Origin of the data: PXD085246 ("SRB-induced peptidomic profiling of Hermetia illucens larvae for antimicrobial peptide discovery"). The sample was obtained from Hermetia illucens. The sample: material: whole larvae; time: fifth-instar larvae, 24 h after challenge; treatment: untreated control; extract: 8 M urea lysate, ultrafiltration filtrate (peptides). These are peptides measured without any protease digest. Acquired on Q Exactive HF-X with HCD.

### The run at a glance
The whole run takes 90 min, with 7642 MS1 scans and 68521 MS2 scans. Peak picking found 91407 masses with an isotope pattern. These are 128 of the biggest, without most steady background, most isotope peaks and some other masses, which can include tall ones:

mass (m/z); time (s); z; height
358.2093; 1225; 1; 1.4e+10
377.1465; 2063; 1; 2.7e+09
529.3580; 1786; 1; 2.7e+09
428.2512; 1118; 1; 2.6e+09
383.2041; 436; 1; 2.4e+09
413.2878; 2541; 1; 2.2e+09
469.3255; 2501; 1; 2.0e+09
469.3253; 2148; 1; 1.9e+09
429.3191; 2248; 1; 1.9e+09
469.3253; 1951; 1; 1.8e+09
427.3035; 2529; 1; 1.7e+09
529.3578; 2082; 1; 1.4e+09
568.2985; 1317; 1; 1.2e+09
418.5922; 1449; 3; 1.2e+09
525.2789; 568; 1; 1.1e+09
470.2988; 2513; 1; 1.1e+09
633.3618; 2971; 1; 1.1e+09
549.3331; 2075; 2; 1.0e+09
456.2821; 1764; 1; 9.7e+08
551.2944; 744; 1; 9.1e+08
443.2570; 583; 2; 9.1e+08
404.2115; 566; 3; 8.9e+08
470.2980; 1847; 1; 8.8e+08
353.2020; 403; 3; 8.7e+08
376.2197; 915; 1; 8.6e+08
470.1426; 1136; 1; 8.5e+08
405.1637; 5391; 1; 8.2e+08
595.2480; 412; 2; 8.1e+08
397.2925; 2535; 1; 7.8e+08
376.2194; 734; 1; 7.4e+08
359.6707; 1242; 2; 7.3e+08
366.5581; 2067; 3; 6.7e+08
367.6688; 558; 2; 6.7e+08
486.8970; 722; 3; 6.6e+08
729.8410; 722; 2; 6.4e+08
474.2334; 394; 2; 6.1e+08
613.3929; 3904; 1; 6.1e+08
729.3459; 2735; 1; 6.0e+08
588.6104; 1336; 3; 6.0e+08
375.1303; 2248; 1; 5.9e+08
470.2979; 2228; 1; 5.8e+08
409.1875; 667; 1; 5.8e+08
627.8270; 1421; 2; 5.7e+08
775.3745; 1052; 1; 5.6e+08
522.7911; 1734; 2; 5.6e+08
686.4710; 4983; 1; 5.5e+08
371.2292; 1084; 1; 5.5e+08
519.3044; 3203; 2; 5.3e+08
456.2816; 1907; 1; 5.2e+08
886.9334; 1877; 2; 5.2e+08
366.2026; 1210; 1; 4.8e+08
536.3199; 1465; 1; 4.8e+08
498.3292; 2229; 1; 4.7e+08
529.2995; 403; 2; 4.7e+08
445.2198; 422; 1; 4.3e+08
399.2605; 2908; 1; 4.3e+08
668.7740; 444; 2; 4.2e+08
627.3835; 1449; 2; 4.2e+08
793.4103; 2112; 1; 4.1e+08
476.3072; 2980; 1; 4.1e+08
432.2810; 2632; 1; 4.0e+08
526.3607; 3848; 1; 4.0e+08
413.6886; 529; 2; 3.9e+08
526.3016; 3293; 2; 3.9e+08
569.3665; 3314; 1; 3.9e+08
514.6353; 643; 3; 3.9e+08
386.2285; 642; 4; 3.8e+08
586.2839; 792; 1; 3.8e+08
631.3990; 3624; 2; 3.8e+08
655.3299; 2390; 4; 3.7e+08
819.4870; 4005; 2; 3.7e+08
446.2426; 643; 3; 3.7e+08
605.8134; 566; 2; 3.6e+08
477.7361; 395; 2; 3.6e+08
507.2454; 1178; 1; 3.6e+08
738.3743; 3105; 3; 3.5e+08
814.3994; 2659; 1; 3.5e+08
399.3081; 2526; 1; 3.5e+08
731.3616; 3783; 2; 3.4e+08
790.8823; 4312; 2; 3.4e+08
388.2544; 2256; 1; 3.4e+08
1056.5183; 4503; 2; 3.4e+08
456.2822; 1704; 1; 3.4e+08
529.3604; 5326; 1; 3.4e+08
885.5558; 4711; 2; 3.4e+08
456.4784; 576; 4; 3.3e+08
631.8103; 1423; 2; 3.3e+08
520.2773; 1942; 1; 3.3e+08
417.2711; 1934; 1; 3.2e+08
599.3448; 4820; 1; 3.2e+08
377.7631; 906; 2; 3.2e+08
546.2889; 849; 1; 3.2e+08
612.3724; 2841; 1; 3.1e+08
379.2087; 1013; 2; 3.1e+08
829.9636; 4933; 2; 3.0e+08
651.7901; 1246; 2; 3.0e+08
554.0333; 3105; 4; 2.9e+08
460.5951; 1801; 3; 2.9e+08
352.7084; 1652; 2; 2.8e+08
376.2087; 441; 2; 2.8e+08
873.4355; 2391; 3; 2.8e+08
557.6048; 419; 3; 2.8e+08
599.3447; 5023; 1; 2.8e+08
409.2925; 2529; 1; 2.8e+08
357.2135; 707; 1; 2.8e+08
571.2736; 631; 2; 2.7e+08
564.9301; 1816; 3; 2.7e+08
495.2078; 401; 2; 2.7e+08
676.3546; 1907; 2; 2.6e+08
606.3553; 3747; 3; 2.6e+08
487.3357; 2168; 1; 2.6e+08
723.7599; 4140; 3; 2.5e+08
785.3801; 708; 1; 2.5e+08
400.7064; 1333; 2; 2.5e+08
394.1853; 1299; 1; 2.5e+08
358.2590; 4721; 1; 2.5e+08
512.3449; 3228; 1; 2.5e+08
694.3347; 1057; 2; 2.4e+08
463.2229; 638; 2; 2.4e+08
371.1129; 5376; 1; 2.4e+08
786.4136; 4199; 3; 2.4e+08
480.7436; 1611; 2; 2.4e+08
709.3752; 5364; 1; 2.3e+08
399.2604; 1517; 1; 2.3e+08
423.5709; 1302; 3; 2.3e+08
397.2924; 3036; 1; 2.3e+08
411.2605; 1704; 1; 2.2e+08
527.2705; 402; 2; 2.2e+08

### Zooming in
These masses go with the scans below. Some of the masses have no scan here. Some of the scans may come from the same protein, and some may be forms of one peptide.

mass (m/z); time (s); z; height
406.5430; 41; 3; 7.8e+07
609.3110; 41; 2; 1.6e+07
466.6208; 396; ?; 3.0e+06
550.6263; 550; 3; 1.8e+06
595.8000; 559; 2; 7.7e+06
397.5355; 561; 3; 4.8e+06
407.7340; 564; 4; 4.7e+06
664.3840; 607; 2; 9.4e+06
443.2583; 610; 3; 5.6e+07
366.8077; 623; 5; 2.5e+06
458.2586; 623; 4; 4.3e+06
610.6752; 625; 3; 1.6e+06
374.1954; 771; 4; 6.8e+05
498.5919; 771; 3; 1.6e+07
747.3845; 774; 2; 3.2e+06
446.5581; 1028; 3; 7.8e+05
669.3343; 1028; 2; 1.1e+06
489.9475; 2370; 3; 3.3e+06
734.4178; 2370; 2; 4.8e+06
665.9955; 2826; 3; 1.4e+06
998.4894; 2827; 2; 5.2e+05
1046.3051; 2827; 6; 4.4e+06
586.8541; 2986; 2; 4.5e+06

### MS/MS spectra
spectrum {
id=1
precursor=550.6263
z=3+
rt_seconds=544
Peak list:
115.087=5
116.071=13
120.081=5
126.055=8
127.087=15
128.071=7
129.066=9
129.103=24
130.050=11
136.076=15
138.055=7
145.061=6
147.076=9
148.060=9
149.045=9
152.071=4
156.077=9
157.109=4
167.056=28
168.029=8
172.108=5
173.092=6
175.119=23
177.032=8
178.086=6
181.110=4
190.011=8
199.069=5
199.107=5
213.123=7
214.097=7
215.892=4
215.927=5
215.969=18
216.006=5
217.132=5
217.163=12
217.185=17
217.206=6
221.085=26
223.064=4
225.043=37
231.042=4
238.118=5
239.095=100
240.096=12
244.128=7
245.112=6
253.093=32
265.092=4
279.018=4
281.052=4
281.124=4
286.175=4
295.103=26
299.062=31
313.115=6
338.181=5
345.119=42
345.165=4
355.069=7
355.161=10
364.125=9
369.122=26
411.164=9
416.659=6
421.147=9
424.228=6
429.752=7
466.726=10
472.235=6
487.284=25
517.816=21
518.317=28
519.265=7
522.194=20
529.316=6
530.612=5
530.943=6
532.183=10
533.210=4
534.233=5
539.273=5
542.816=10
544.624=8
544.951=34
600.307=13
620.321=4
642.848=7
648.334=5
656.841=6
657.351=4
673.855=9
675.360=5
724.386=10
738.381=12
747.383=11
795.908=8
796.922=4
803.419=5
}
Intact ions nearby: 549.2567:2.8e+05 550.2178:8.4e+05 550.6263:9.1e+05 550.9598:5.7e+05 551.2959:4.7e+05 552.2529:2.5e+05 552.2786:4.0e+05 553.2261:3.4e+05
Hits:
1. RFSQTARQSHLYR - 99%
Labelled peaks: 175.119: y1, 338.181: y2, 675.360: y5, 803.419: y6, 673.855: y11²⁺, 747.383: y12²⁺, 519.265: b4, 620.321: b5, 424.228: b7²⁺, 600.307: b10²⁺, 656.841: b11²⁺, 738.381: b12²⁺, 157.109: y1-H2O, 657.351: y5-H2O, 648.334: b11-NH3²⁺, 544.624: p-H2O³⁺, 544.951: p-NH3³⁺, 120.081: imm F, 136.076: imm Y

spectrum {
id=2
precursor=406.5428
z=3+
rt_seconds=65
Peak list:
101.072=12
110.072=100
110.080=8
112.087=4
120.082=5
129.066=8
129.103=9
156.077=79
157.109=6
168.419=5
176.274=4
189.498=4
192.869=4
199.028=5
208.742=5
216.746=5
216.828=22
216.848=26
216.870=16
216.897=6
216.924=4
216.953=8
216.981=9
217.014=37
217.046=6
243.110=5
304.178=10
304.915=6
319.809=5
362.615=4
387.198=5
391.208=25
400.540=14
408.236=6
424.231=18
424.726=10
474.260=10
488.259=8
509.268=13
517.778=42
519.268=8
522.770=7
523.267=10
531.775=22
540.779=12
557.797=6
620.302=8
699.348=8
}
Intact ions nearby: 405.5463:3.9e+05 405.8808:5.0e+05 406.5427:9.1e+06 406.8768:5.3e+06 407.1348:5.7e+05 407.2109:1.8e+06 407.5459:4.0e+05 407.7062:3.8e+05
Compared with scan 1, this peptide measures about 432.25 Da lighter. Shared peaks include scan 1's b4 and b7²⁺. Shifted by that mass: scan 1's y5 to 243.110 (y2 here).
Hits:
1. RFSQTARQSH - 99%
Labelled peaks: 156.077: y1, 243.110: y2, 699.348: y6, 304.178: b2, 391.208: b3, 519.268: b4, 424.231: b7²⁺, 488.259: b8²⁺, 531.775: b9²⁺, 522.770: b9-H2O²⁺, 523.267: b9-NH3²⁺, 400.540: p-H2O³⁺, 101.072: imm Q, 110.072: imm H, 112.087: imm R-NH3, 120.082: imm F

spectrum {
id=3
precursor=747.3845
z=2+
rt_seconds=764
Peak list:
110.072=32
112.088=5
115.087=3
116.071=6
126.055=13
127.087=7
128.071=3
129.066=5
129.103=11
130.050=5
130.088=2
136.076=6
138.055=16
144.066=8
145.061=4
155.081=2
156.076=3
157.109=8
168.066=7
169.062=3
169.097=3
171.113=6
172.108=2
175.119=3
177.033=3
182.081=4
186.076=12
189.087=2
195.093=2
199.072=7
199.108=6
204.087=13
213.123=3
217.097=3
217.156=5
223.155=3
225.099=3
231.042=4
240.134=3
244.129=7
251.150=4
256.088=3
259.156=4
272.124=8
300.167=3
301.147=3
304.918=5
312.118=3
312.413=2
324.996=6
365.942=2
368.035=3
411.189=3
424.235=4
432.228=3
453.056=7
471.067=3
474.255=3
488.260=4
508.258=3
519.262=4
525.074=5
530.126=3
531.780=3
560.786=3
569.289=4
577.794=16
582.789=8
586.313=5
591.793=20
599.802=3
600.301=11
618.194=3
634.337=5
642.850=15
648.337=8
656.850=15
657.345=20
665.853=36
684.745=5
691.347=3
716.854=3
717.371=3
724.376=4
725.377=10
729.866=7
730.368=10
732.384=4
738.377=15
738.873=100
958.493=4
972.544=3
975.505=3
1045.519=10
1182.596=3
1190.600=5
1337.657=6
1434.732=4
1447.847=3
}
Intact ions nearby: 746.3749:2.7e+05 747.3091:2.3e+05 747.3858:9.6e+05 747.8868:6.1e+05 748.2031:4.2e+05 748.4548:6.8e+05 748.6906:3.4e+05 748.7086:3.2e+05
Compared with scan 1, the neutral mass is about 156.10 Da lighter. Recurring here: that scan's b4, b7²⁺, b10²⁺ and b11²⁺. Moved by the same mass: that scan's y2 to 182.081 (y1 here).
Hits:
1. RFSQTARQSHLY - 99%
Labelled peaks: 182.081: y1, 432.228: y3, 1190.600: y10, 1337.657: y11, 519.262: b4, 691.347: b6, 424.235: b7²⁺, 975.505: b8, 488.260: b8²⁺, 531.780: b9²⁺, 600.301: b10²⁺, 656.850: b11²⁺, 958.493: b8-NH3, 1045.519: b9-NH3, 1182.596: b10-NH3, 591.793: b10-NH3²⁺, 648.337: b11-NH3²⁺, 738.377: p-H2O²⁺, 738.873: p-NH3²⁺, 110.072: imm H, 112.088: imm R-NH3, 136.076: imm Y, 657.345: b11²⁺ isotope

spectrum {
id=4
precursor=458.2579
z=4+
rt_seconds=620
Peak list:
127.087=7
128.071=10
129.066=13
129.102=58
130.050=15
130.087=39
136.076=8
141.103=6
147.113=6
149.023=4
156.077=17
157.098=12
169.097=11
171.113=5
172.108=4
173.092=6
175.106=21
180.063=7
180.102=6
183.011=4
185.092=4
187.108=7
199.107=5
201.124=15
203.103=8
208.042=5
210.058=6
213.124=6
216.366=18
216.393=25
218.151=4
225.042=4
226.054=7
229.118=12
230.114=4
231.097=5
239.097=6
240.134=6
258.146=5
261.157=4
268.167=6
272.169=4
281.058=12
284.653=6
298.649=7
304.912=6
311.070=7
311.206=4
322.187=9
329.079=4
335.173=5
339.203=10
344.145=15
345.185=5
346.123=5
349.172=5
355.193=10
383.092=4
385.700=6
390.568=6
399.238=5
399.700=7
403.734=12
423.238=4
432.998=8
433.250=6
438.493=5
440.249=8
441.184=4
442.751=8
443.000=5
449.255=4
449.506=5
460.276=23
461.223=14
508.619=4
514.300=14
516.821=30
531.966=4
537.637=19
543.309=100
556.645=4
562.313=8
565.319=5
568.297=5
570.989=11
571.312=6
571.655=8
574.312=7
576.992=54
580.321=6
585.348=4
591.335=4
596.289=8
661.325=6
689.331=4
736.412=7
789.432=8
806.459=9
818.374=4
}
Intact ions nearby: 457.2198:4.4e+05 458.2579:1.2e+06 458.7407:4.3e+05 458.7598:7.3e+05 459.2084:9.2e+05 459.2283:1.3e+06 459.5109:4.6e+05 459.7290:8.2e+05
Hits:
1. TTSGRSAHLISKYRPR - 99%
Labelled peaks: 272.169: y2, 591.335: y4, 806.459: y6, 403.734: y6²⁺, 460.276: y7²⁺, 516.821: y8²⁺, 585.348: y9²⁺, 390.568: y9³⁺, 514.300: y13³⁺, 543.309: y14³⁺, 576.992: y15³⁺, 432.998: y15⁴⁺, 203.103: b2, 661.325: b7, 399.700: b8²⁺, 574.312: y4-NH3, 789.432: y6-NH3, 185.092: b2-H2O, 175.106: a2, 322.187: internal-AHL, 136.076: imm Y, 433.250: y15⁴⁺ isotope

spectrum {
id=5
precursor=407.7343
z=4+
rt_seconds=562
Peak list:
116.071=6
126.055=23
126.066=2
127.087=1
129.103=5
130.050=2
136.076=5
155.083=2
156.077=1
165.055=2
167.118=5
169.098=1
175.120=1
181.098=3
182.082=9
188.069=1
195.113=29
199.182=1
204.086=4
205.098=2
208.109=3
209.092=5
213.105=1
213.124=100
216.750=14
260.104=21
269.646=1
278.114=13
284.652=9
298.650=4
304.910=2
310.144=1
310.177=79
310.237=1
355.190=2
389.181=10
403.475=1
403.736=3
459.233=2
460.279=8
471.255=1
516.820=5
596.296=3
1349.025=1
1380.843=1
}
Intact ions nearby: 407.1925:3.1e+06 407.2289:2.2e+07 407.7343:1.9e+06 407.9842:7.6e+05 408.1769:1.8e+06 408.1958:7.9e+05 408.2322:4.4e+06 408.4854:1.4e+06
Compared with scan 4, this peptide measures about 202.09 Da lighter. Shared peaks include that scan's y6²⁺, y7²⁺ and y8²⁺. Shifted by that mass, divided by the ion's charge: scan 4's b7 to 459.233 (b5 here), b8²⁺ to 298.650 (b6²⁺ here).
Hits:
1. SGRSAHLISKYRPR - 90%
Labelled peaks: 175.120: y1, 403.736: y6²⁺, 460.279: y7²⁺, 516.820: y8²⁺, 459.233: b5, 596.296: b6, 298.650: b6²⁺, 355.190: b7²⁺, 403.475: p-NH3⁴⁺, 136.076: imm Y

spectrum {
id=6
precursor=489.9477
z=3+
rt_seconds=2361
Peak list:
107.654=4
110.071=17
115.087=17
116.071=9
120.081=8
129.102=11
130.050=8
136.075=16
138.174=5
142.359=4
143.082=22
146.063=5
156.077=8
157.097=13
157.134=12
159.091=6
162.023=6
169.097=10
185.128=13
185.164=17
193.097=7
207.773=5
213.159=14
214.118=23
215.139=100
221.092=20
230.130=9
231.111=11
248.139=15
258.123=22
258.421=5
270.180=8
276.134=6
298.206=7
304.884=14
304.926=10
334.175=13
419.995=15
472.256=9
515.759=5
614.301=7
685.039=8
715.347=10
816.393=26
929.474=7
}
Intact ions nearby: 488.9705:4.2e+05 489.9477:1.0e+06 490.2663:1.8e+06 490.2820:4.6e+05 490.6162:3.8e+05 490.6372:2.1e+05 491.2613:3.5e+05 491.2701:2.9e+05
Hits:
1. AAAIIVITTSGRSAH - 99%
Labelled peaks: 156.077: y1, 614.301: y6, 715.347: y7, 816.393: y8, 929.474: y9, 143.082: b2, 214.118: b3, 115.087: a2, 110.071: imm H

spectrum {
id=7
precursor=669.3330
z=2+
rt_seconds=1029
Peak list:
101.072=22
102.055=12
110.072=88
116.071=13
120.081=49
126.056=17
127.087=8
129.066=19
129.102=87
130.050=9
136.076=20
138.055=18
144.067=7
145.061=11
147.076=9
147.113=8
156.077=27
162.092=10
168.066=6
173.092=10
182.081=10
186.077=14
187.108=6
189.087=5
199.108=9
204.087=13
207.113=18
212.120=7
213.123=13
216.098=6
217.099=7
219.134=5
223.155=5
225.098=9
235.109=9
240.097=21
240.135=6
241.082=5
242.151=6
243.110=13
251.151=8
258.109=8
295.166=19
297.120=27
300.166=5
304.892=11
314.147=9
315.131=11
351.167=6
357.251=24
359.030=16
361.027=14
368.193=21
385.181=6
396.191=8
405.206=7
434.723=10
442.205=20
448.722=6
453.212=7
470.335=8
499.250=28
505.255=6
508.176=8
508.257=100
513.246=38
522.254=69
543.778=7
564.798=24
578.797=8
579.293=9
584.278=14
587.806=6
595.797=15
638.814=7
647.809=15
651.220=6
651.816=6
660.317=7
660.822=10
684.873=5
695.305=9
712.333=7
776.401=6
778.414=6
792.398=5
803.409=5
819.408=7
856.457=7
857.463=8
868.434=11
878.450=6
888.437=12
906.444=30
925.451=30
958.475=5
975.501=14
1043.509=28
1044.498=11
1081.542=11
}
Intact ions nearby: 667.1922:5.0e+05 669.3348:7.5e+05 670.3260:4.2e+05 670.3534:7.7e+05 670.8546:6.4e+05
Against scan 3, this peptide measures about 156.10 Da lighter. Shared peaks include scan 3's y1. Shifted by that mass, divided by the ion's charge: scan 3's b8 to 819.408 (b7 here), b10²⁺ to 522.254 (b9²⁺ here), b11²⁺ to 578.797 (b10²⁺ here).
Hits:
1. FSQTARQSHLY - 99%
Labelled peaks: 182.081: y1, 295.166: y2, 803.409: y6, 975.501: y8, 595.797: y10²⁺, 235.109: b2, 819.408: b7, 906.444: b8, 1043.509: b9, 522.254: b9²⁺, 578.797: b10²⁺, 856.457: y7-H2O, 958.475: y8-NH3, 543.778: y9-NH3²⁺, 217.099: b2-H2O, 888.437: b8-H2O, 513.246: b9-H2O²⁺, 207.113: a2, 878.450: a8, 660.317: p-H2O²⁺, 660.822: p-NH3²⁺, 101.072: imm Q, 110.072: imm H, 120.081: imm F, 136.076: imm Y, 857.463: y7-H2O isotope
Looks chimeric with: EQGVGGVQAAGAASH (2+), giving 156.077: y1, 243.110: y2, 258.109: b2, 314.147: y3, 315.131: b3, 385.181: y4, 442.205: y5, 584.278: y7, 712.333: y8, 868.434: y10, 925.451: y11, 1081.542: y13

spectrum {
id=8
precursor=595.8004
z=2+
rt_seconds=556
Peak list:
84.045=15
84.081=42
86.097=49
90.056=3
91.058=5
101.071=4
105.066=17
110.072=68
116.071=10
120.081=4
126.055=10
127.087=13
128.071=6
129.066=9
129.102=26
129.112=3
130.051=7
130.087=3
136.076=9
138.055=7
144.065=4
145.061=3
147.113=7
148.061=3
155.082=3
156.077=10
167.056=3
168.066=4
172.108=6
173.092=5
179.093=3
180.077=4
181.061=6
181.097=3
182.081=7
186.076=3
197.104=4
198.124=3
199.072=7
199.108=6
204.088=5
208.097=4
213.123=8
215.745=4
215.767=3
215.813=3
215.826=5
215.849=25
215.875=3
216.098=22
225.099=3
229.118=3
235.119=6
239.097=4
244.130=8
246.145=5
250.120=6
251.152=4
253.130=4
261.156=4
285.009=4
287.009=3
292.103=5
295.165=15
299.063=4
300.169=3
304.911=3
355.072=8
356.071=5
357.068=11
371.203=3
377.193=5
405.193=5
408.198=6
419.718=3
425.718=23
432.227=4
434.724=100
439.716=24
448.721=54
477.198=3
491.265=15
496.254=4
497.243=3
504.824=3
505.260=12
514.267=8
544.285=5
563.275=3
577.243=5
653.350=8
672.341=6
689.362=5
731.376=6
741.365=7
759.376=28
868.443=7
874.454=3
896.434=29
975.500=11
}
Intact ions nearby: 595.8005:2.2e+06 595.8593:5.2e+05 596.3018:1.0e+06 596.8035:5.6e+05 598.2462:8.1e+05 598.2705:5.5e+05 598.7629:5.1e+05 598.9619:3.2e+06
Against scan 7, this peptide measures about 147.07 Da lighter. The peaks in common include scan 7's y1, y2 and y8. Moved by the same mass, divided by the ion's charge: scan 7's b7 to 672.341 (b6 here), b8 to 759.376 (b7 here), b9 to 896.434 (b8 here), b9²⁺ to 448.721 (b8²⁺ here), b10²⁺ to 505.260 (b9²⁺ here).
Hits:
1. SQTARQSHLY - 99%
Labelled peaks: 182.081: y1, 295.165: y2, 432.227: y3, 874.454: y7, 975.500: y8, 216.098: b2, 544.285: b5, 672.341: b6, 759.376: b7, 896.434: b8, 448.721: b8²⁺, 505.260: b9²⁺, 199.072: b2-NH3, 741.365: b7-H2O, 439.716: b8-H2O²⁺, 496.254: b9-H2O²⁺, 731.376: a7, 868.443: a8, 84.045: imm Q-NH3, 86.097: imm L/I, 101.071: imm Q, 110.072: imm H, 129.112: imm R, 136.076: imm Y

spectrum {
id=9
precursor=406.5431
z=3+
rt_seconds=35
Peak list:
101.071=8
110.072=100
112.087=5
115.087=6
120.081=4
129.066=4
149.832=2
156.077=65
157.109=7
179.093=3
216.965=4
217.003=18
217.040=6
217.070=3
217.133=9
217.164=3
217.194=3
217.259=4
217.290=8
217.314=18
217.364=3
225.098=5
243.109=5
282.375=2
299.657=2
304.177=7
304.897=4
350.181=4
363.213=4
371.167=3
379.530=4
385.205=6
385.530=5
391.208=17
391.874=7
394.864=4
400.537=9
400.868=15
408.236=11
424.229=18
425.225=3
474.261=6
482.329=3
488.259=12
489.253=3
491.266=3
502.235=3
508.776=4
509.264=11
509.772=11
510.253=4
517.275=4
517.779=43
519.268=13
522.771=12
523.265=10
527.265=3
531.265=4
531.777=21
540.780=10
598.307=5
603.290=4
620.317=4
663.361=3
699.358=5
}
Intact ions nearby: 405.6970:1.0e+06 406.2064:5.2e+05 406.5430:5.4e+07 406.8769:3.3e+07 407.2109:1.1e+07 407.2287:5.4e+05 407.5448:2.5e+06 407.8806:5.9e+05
Same precursor as scan 2. Shared peaks include scan 2's b3, b4, b7²⁺, b8²⁺, b9²⁺, y1, y2 and y6.
Hits:
1. RFSQTARQSH - 99%
Labelled peaks: 156.077: y1, 243.109: y2, 371.167: y3, 527.265: y4, 598.307: y5, 299.657: y5²⁺, 699.358: y6, 350.181: y6²⁺, 531.265: y9²⁺, 304.177: b2, 391.208: b3, 519.268: b4, 620.317: b5, 424.229: b7²⁺, 488.259: b8²⁺, 531.777: b9²⁺, 225.098: y2-H2O, 509.264: y4-H2O, 502.235: b4-NH3, 603.290: b5-NH3, 522.771: b9-H2O²⁺, 523.265: b9-NH3²⁺, 363.213: a3, 400.537: p-H2O³⁺, 400.868: p-NH3³⁺, 101.071: imm Q, 110.072: imm H, 112.087: imm R-NH3, 120.081: imm F

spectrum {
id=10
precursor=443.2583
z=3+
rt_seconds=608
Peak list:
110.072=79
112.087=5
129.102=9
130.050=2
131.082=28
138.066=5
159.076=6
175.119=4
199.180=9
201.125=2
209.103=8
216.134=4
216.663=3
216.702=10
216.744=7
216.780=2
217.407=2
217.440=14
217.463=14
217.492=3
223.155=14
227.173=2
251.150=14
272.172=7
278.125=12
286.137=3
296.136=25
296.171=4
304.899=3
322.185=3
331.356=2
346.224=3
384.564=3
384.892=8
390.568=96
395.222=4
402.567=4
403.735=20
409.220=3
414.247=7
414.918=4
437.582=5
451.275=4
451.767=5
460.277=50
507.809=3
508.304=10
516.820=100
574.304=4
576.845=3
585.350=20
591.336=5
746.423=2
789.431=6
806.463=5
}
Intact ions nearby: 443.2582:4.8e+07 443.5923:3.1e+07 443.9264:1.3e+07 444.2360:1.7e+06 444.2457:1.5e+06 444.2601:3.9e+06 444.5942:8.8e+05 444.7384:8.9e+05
Compared with scan 5, this peptide measures about 300.16 Da lighter. Recurring here: scan 5's y1, y6²⁺, y7²⁺ and y8²⁺. Moved by the same mass: that scan's b5 to 159.076 (b2 here), b6 to 296.136 (b3 here).
Hits:
1. SAHLISKYRPR - 99%
Labelled peaks: 175.119: y1, 272.172: y2, 591.336: y4, 296.171: y4²⁺, 806.463: y6, 403.735: y6²⁺, 460.277: y7²⁺, 516.820: y8²⁺, 585.350: y9²⁺, 390.568: y9³⁺, 414.247: y10³⁺, 159.076: b2, 296.136: b3, 409.220: b4, 574.304: y4-NH3, 789.431: y6-NH3, 395.222: y6-NH3²⁺, 451.275: y7-H2O²⁺, 451.767: y7-NH3²⁺, 507.809: y8-H2O²⁺, 508.304: y8-NH3²⁺, 278.125: b3-H2O, 131.082: a2, 437.582: p-NH3³⁺, 201.125: internal-IS, 209.103: internal-AH, 216.134: internal-SK, 223.155: internal-HL-CO, 251.150: internal-HL, 322.185: internal-AHL, 110.072: imm H, 112.087: imm R-NH3

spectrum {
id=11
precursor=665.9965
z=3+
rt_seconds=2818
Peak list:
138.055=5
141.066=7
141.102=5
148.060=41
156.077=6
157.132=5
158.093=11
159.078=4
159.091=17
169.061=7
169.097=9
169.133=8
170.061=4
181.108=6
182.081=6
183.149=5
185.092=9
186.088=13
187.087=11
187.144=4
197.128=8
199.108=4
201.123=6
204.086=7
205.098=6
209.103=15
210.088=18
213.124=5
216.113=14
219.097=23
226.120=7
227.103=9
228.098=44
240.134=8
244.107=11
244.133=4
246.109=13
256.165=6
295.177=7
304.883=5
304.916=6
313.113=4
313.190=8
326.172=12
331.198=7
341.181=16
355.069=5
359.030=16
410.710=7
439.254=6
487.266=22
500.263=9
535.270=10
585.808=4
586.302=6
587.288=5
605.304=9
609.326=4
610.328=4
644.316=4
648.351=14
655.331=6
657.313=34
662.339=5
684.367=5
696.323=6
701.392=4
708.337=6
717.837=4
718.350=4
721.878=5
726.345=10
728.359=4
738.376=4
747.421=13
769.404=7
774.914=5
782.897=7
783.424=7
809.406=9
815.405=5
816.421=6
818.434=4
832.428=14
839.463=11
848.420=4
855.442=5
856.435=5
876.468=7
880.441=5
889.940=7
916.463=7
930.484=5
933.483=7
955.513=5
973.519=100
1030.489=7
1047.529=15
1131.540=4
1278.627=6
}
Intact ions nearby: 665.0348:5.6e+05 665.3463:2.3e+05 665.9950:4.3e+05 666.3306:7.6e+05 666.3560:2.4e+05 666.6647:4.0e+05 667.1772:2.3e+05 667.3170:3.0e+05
Hits:
1. GWKQGSGFTNTMRIVNAE - 99%
Labelled peaks: 148.060: y1, 219.097: y2, 701.392: y6, 832.428: y7, 933.483: y8, 1047.529: y9, 244.107: b2, 500.263: b4, 644.316: b6, 726.345: b13²⁺, 782.897: b14²⁺, 684.367: y6-NH3, 815.405: y7-NH3, 916.463: y8-NH3, 1030.489: y9-NH3, 1131.540: y10-NH3, 1278.627: y11-NH3, 717.837: b13-NH3²⁺, 880.441: b16-H2O²⁺, 216.113: a2, 159.091: imm W

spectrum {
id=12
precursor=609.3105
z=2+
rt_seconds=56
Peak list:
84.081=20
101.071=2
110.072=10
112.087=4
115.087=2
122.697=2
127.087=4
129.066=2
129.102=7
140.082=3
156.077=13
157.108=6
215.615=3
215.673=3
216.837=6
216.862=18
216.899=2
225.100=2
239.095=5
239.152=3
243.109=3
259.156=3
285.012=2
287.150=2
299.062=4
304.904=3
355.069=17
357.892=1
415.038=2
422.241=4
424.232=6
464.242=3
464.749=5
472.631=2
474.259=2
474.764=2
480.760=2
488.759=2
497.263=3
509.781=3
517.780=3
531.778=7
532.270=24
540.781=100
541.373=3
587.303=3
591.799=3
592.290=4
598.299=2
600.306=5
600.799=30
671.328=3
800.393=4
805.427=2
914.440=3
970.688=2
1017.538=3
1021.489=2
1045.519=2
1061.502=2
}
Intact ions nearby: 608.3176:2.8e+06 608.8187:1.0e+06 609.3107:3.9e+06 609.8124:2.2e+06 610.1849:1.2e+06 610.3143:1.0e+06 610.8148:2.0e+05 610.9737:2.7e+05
The same neutral mass as scan 2, in a different charge state and at about the same time. Shared peaks include that scan's b7²⁺, b9²⁺, y1 and y2.
Hits:
1. RFSQTARQSH - 99%
Labelled peaks: 156.077: y1, 243.109: y2, 598.299: y5, 914.440: y8, 1061.502: y9, 424.232: b7²⁺, 531.778: b9²⁺, 225.100: y2-H2O, 287.150: b2-NH3, 1045.519: b9-NH3, 600.306: p-H2O²⁺, 600.799: p-NH3²⁺, 101.071: imm Q, 110.072: imm H, 112.087: imm R-NH3

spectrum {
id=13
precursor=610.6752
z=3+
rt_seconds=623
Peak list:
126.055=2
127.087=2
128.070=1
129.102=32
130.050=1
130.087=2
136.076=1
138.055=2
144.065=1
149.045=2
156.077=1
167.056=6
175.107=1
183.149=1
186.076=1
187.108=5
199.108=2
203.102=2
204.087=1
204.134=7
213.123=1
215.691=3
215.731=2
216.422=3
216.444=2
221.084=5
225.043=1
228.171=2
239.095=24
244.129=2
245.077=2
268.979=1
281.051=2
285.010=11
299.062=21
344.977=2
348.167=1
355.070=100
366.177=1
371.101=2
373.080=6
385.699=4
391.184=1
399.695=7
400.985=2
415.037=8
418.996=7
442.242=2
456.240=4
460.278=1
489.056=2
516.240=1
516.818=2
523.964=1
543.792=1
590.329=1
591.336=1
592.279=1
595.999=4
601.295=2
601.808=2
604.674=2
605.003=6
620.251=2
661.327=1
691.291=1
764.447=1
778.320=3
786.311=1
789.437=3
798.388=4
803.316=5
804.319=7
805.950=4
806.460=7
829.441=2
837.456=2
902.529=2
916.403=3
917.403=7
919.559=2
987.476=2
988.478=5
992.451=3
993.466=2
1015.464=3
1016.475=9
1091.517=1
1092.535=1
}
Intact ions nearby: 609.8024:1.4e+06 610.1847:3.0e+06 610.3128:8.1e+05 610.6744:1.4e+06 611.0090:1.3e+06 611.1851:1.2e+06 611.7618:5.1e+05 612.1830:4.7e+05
Same neutral mass as scan 4, at another charge and at about the same time. Recurring here: scan 4's b2, b7, b8²⁺, y4, y6, y7²⁺ and y8²⁺.
Hits:
1. TTSGRSAHLISKYRPR - 90%
Labelled peaks: 591.336: y4, 806.460: y6, 919.559: y7, 460.278: y7²⁺, 516.818: y8²⁺, 203.102: b2, 661.327: b7, 798.388: b8, 399.695: b8²⁺, 456.240: b9²⁺, 789.437: y6-NH3, 902.529: y7-NH3, 805.950: y14-NH3²⁺, 391.184: b8-NH3²⁺, 175.107: a2, 604.674: p-H2O³⁺, 605.003: p-NH3³⁺, 136.076: imm Y

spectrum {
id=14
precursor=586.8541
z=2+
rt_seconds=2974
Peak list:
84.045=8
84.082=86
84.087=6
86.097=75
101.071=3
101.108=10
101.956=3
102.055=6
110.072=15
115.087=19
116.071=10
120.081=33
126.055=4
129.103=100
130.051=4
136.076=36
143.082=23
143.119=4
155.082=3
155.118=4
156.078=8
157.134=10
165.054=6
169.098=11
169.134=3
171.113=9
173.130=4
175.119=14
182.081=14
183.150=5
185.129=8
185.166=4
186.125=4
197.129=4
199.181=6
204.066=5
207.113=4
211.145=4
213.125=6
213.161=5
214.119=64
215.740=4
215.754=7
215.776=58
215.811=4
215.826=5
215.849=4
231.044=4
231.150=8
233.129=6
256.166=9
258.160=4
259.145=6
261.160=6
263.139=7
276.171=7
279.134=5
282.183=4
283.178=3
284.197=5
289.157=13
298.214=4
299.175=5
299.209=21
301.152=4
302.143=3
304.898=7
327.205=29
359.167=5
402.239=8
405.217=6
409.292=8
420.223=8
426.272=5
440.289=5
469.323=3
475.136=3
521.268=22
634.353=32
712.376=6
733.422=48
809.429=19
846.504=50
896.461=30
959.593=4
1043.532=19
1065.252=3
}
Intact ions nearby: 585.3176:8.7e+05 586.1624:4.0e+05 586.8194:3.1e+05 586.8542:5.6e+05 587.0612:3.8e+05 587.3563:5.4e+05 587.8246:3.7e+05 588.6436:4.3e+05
Against scan 6, this peptide measures about 295.13 Da lighter. The peaks in common include that scan's b2 and b3. Shifted by that mass: that scan's y7 to 420.223 (y4 here), y8 to 521.268 (y5 here), y9 to 634.353 (y6 here).
Hits:
1. AAAIIVITTSGR - 99%
Labelled peaks: 175.119: y1, 420.223: y4, 521.268: y5, 634.353: y6, 733.422: y7, 846.504: y8, 959.593: y9, 143.082: b2, 214.119: b3, 327.205: b4, 440.289: b5, 302.143: y3-NH3, 115.087: a2, 186.125: a3, 299.209: a4, 256.166: internal-AAI, 298.214: internal-AII, 86.097: imm L/I

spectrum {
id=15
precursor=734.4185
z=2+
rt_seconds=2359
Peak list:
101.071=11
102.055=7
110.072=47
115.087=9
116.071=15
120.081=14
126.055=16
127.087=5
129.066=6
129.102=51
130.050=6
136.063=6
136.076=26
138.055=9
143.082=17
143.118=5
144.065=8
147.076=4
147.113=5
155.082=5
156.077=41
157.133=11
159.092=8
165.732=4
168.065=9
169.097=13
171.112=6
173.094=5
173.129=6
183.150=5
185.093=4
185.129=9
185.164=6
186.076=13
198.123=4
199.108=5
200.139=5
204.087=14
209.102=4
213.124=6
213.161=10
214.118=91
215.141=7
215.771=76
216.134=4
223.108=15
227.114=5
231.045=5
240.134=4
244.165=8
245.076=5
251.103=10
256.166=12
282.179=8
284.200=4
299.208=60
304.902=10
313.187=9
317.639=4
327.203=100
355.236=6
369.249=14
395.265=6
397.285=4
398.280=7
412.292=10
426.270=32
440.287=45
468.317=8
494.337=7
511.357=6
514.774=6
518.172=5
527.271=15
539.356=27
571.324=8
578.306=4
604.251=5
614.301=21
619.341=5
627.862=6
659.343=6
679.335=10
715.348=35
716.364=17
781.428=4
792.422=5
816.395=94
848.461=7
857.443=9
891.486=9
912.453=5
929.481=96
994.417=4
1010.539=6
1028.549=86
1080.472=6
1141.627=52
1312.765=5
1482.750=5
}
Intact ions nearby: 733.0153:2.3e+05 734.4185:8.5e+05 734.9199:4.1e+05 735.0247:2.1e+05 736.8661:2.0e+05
Same neutral mass as scan 6, at another charge and at about the same time. The peaks in common include that scan's b2, b3, y1, y6, y7, y8 and y9.
Hits:
1. AAAIIVITTSGRSAH - 99%
Labelled peaks: 156.077: y1, 227.114: y2, 527.271: y5, 614.301: y6, 715.348: y7, 816.395: y8, 929.481: y9, 1028.549: y10, 514.774: y10²⁺, 1141.627: y11, 571.324: y11²⁺, 627.862: y12²⁺, 143.082: b2, 214.118: b3, 327.203: b4, 440.287: b5, 539.356: b6, 1312.765: b14, 209.102: y2-H2O, 912.453: y9-NH3, 1010.539: y10-H2O, 115.087: a2, 299.208: a4, 412.292: a5, 511.357: a6, 157.133: internal-AI-CO, 185.129: internal-AI, 185.164: internal-IV-CO, 213.161: internal-IV, 215.141: internal-IT, 256.166: internal-AAI, 369.249: internal-AAII, 110.072: imm H

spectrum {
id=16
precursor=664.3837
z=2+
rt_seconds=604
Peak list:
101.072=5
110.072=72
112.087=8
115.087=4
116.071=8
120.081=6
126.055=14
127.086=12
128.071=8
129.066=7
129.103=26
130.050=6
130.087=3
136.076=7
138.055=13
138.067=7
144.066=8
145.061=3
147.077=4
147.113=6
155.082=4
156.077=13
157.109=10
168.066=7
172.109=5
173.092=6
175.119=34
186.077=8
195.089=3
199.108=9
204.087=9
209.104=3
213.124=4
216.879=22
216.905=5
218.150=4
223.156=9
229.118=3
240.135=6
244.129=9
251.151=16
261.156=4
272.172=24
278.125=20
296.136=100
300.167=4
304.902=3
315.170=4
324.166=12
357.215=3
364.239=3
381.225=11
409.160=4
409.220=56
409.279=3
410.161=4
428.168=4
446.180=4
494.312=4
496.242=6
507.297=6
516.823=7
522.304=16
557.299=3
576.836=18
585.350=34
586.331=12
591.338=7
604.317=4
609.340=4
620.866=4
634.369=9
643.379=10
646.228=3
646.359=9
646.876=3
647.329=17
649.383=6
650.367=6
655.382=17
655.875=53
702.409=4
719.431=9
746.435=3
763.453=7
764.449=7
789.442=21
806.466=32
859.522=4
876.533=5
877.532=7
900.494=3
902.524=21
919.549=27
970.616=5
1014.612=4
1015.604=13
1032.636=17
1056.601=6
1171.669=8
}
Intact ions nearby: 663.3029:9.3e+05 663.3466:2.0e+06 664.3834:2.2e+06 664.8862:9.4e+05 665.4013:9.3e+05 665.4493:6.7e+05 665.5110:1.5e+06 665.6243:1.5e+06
Same neutral mass as scan 10, at another charge and at about the same time. Recurring here: that scan's b3, b4, y1, y2, y4, y6, y8²⁺ and y9²⁺.
Hits:
1. SAHLISKYRPR - 99%
Labelled peaks: 175.119: y1, 272.172: y2, 591.338: y4, 719.431: y5, 806.466: y6, 919.549: y7, 1032.636: y8, 516.823: y8²⁺, 585.350: y9²⁺, 620.866: y10²⁺, 296.136: b3, 409.220: b4, 522.304: b5, 609.340: b6, 900.494: b8, 1056.601: b9, 157.109: y1-H2O, 702.409: y5-NH3, 789.442: y6-NH3, 902.524: y7-NH3, 1014.612: y8-H2O, 1015.604: y8-NH3, 576.836: y9-NH3²⁺, 278.125: b3-H2O, 381.225: a4, 494.312: a5, 655.382: p-H2O²⁺, 655.875: p-NH3²⁺, 209.104: internal-AH, 223.156: internal-HL-CO, 251.151: internal-HL, 110.072: imm H, 112.087: imm R-NH3, 136.076: imm Y

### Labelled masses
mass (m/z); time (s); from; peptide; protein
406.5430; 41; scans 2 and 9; RFSQTARQSH; Pyruvate kinase (A0A7R8UQ63)
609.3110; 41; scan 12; RFSQTARQSH; Pyruvate kinase (A0A7R8UQ63)
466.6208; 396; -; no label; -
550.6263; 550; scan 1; RFSQTARQSHLYR; Pyruvate kinase (A0A7R8UQ63)
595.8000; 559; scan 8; SQTARQSHLY; Pyruvate kinase (A0A7R8UQ63)
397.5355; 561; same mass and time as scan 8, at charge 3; SQTARQSHLY; Pyruvate kinase (A0A7R8UQ63)
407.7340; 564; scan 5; SGRSAHLISKYRPR; Pyruvate kinase (A0A7R8UQ63)
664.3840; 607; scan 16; SAHLISKYRPR; Pyruvate kinase (A0A7R8UQ63)
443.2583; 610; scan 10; SAHLISKYRPR; Pyruvate kinase (A0A7R8UQ63)
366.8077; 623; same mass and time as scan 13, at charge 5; TTSGRSAHLISKYRPR; Pyruvate kinase (A0A7R8UQ63)
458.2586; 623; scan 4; TTSGRSAHLISKYRPR; Pyruvate kinase (A0A7R8UQ63)
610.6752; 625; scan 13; TTSGRSAHLISKYRPR; Pyruvate kinase (A0A7R8UQ63)
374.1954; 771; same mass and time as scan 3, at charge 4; RFSQTARQSHLY; Pyruvate kinase (A0A7R8UQ63)
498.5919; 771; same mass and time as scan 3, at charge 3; RFSQTARQSHLY; Pyruvate kinase (A0A7R8UQ63)
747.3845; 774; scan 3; RFSQTARQSHLY; Pyruvate kinase (A0A7R8UQ63)
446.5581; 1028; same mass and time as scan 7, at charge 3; FSQTARQSHLY; Pyruvate kinase (A0A7R8UQ63)
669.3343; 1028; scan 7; FSQTARQSHLY; Pyruvate kinase (A0A7R8UQ63)
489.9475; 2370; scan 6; AAAIIVITTSGRSAH; Pyruvate kinase (A0A7R8UQ63)
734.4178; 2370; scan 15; AAAIIVITTSGRSAH; Pyruvate kinase (A0A7R8UQ63)
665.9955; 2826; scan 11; GWKQGSGFTNTMRIVNAE; Pyruvate kinase (A0A7R8UQ63)
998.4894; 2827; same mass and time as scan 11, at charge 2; GWKQGSGFTNTMRIVNAE; Pyruvate kinase (A0A7R8UQ63)
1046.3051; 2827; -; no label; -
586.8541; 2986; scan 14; AAAIIVITTSGR; Pyruvate kinase (A0A7R8UQ63)

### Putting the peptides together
- Scans 1, 2, 3, 4, 5, 6, 7, 8, 9, 10, 11, 12, 13, 14, 15 and 16: 11 peptides of Pyruvate kinase (HERILL_LOCUS7811, A0A7R8UQ63). These scans cover residues 462-484, 492-504 and 551-568 of its 568 residues.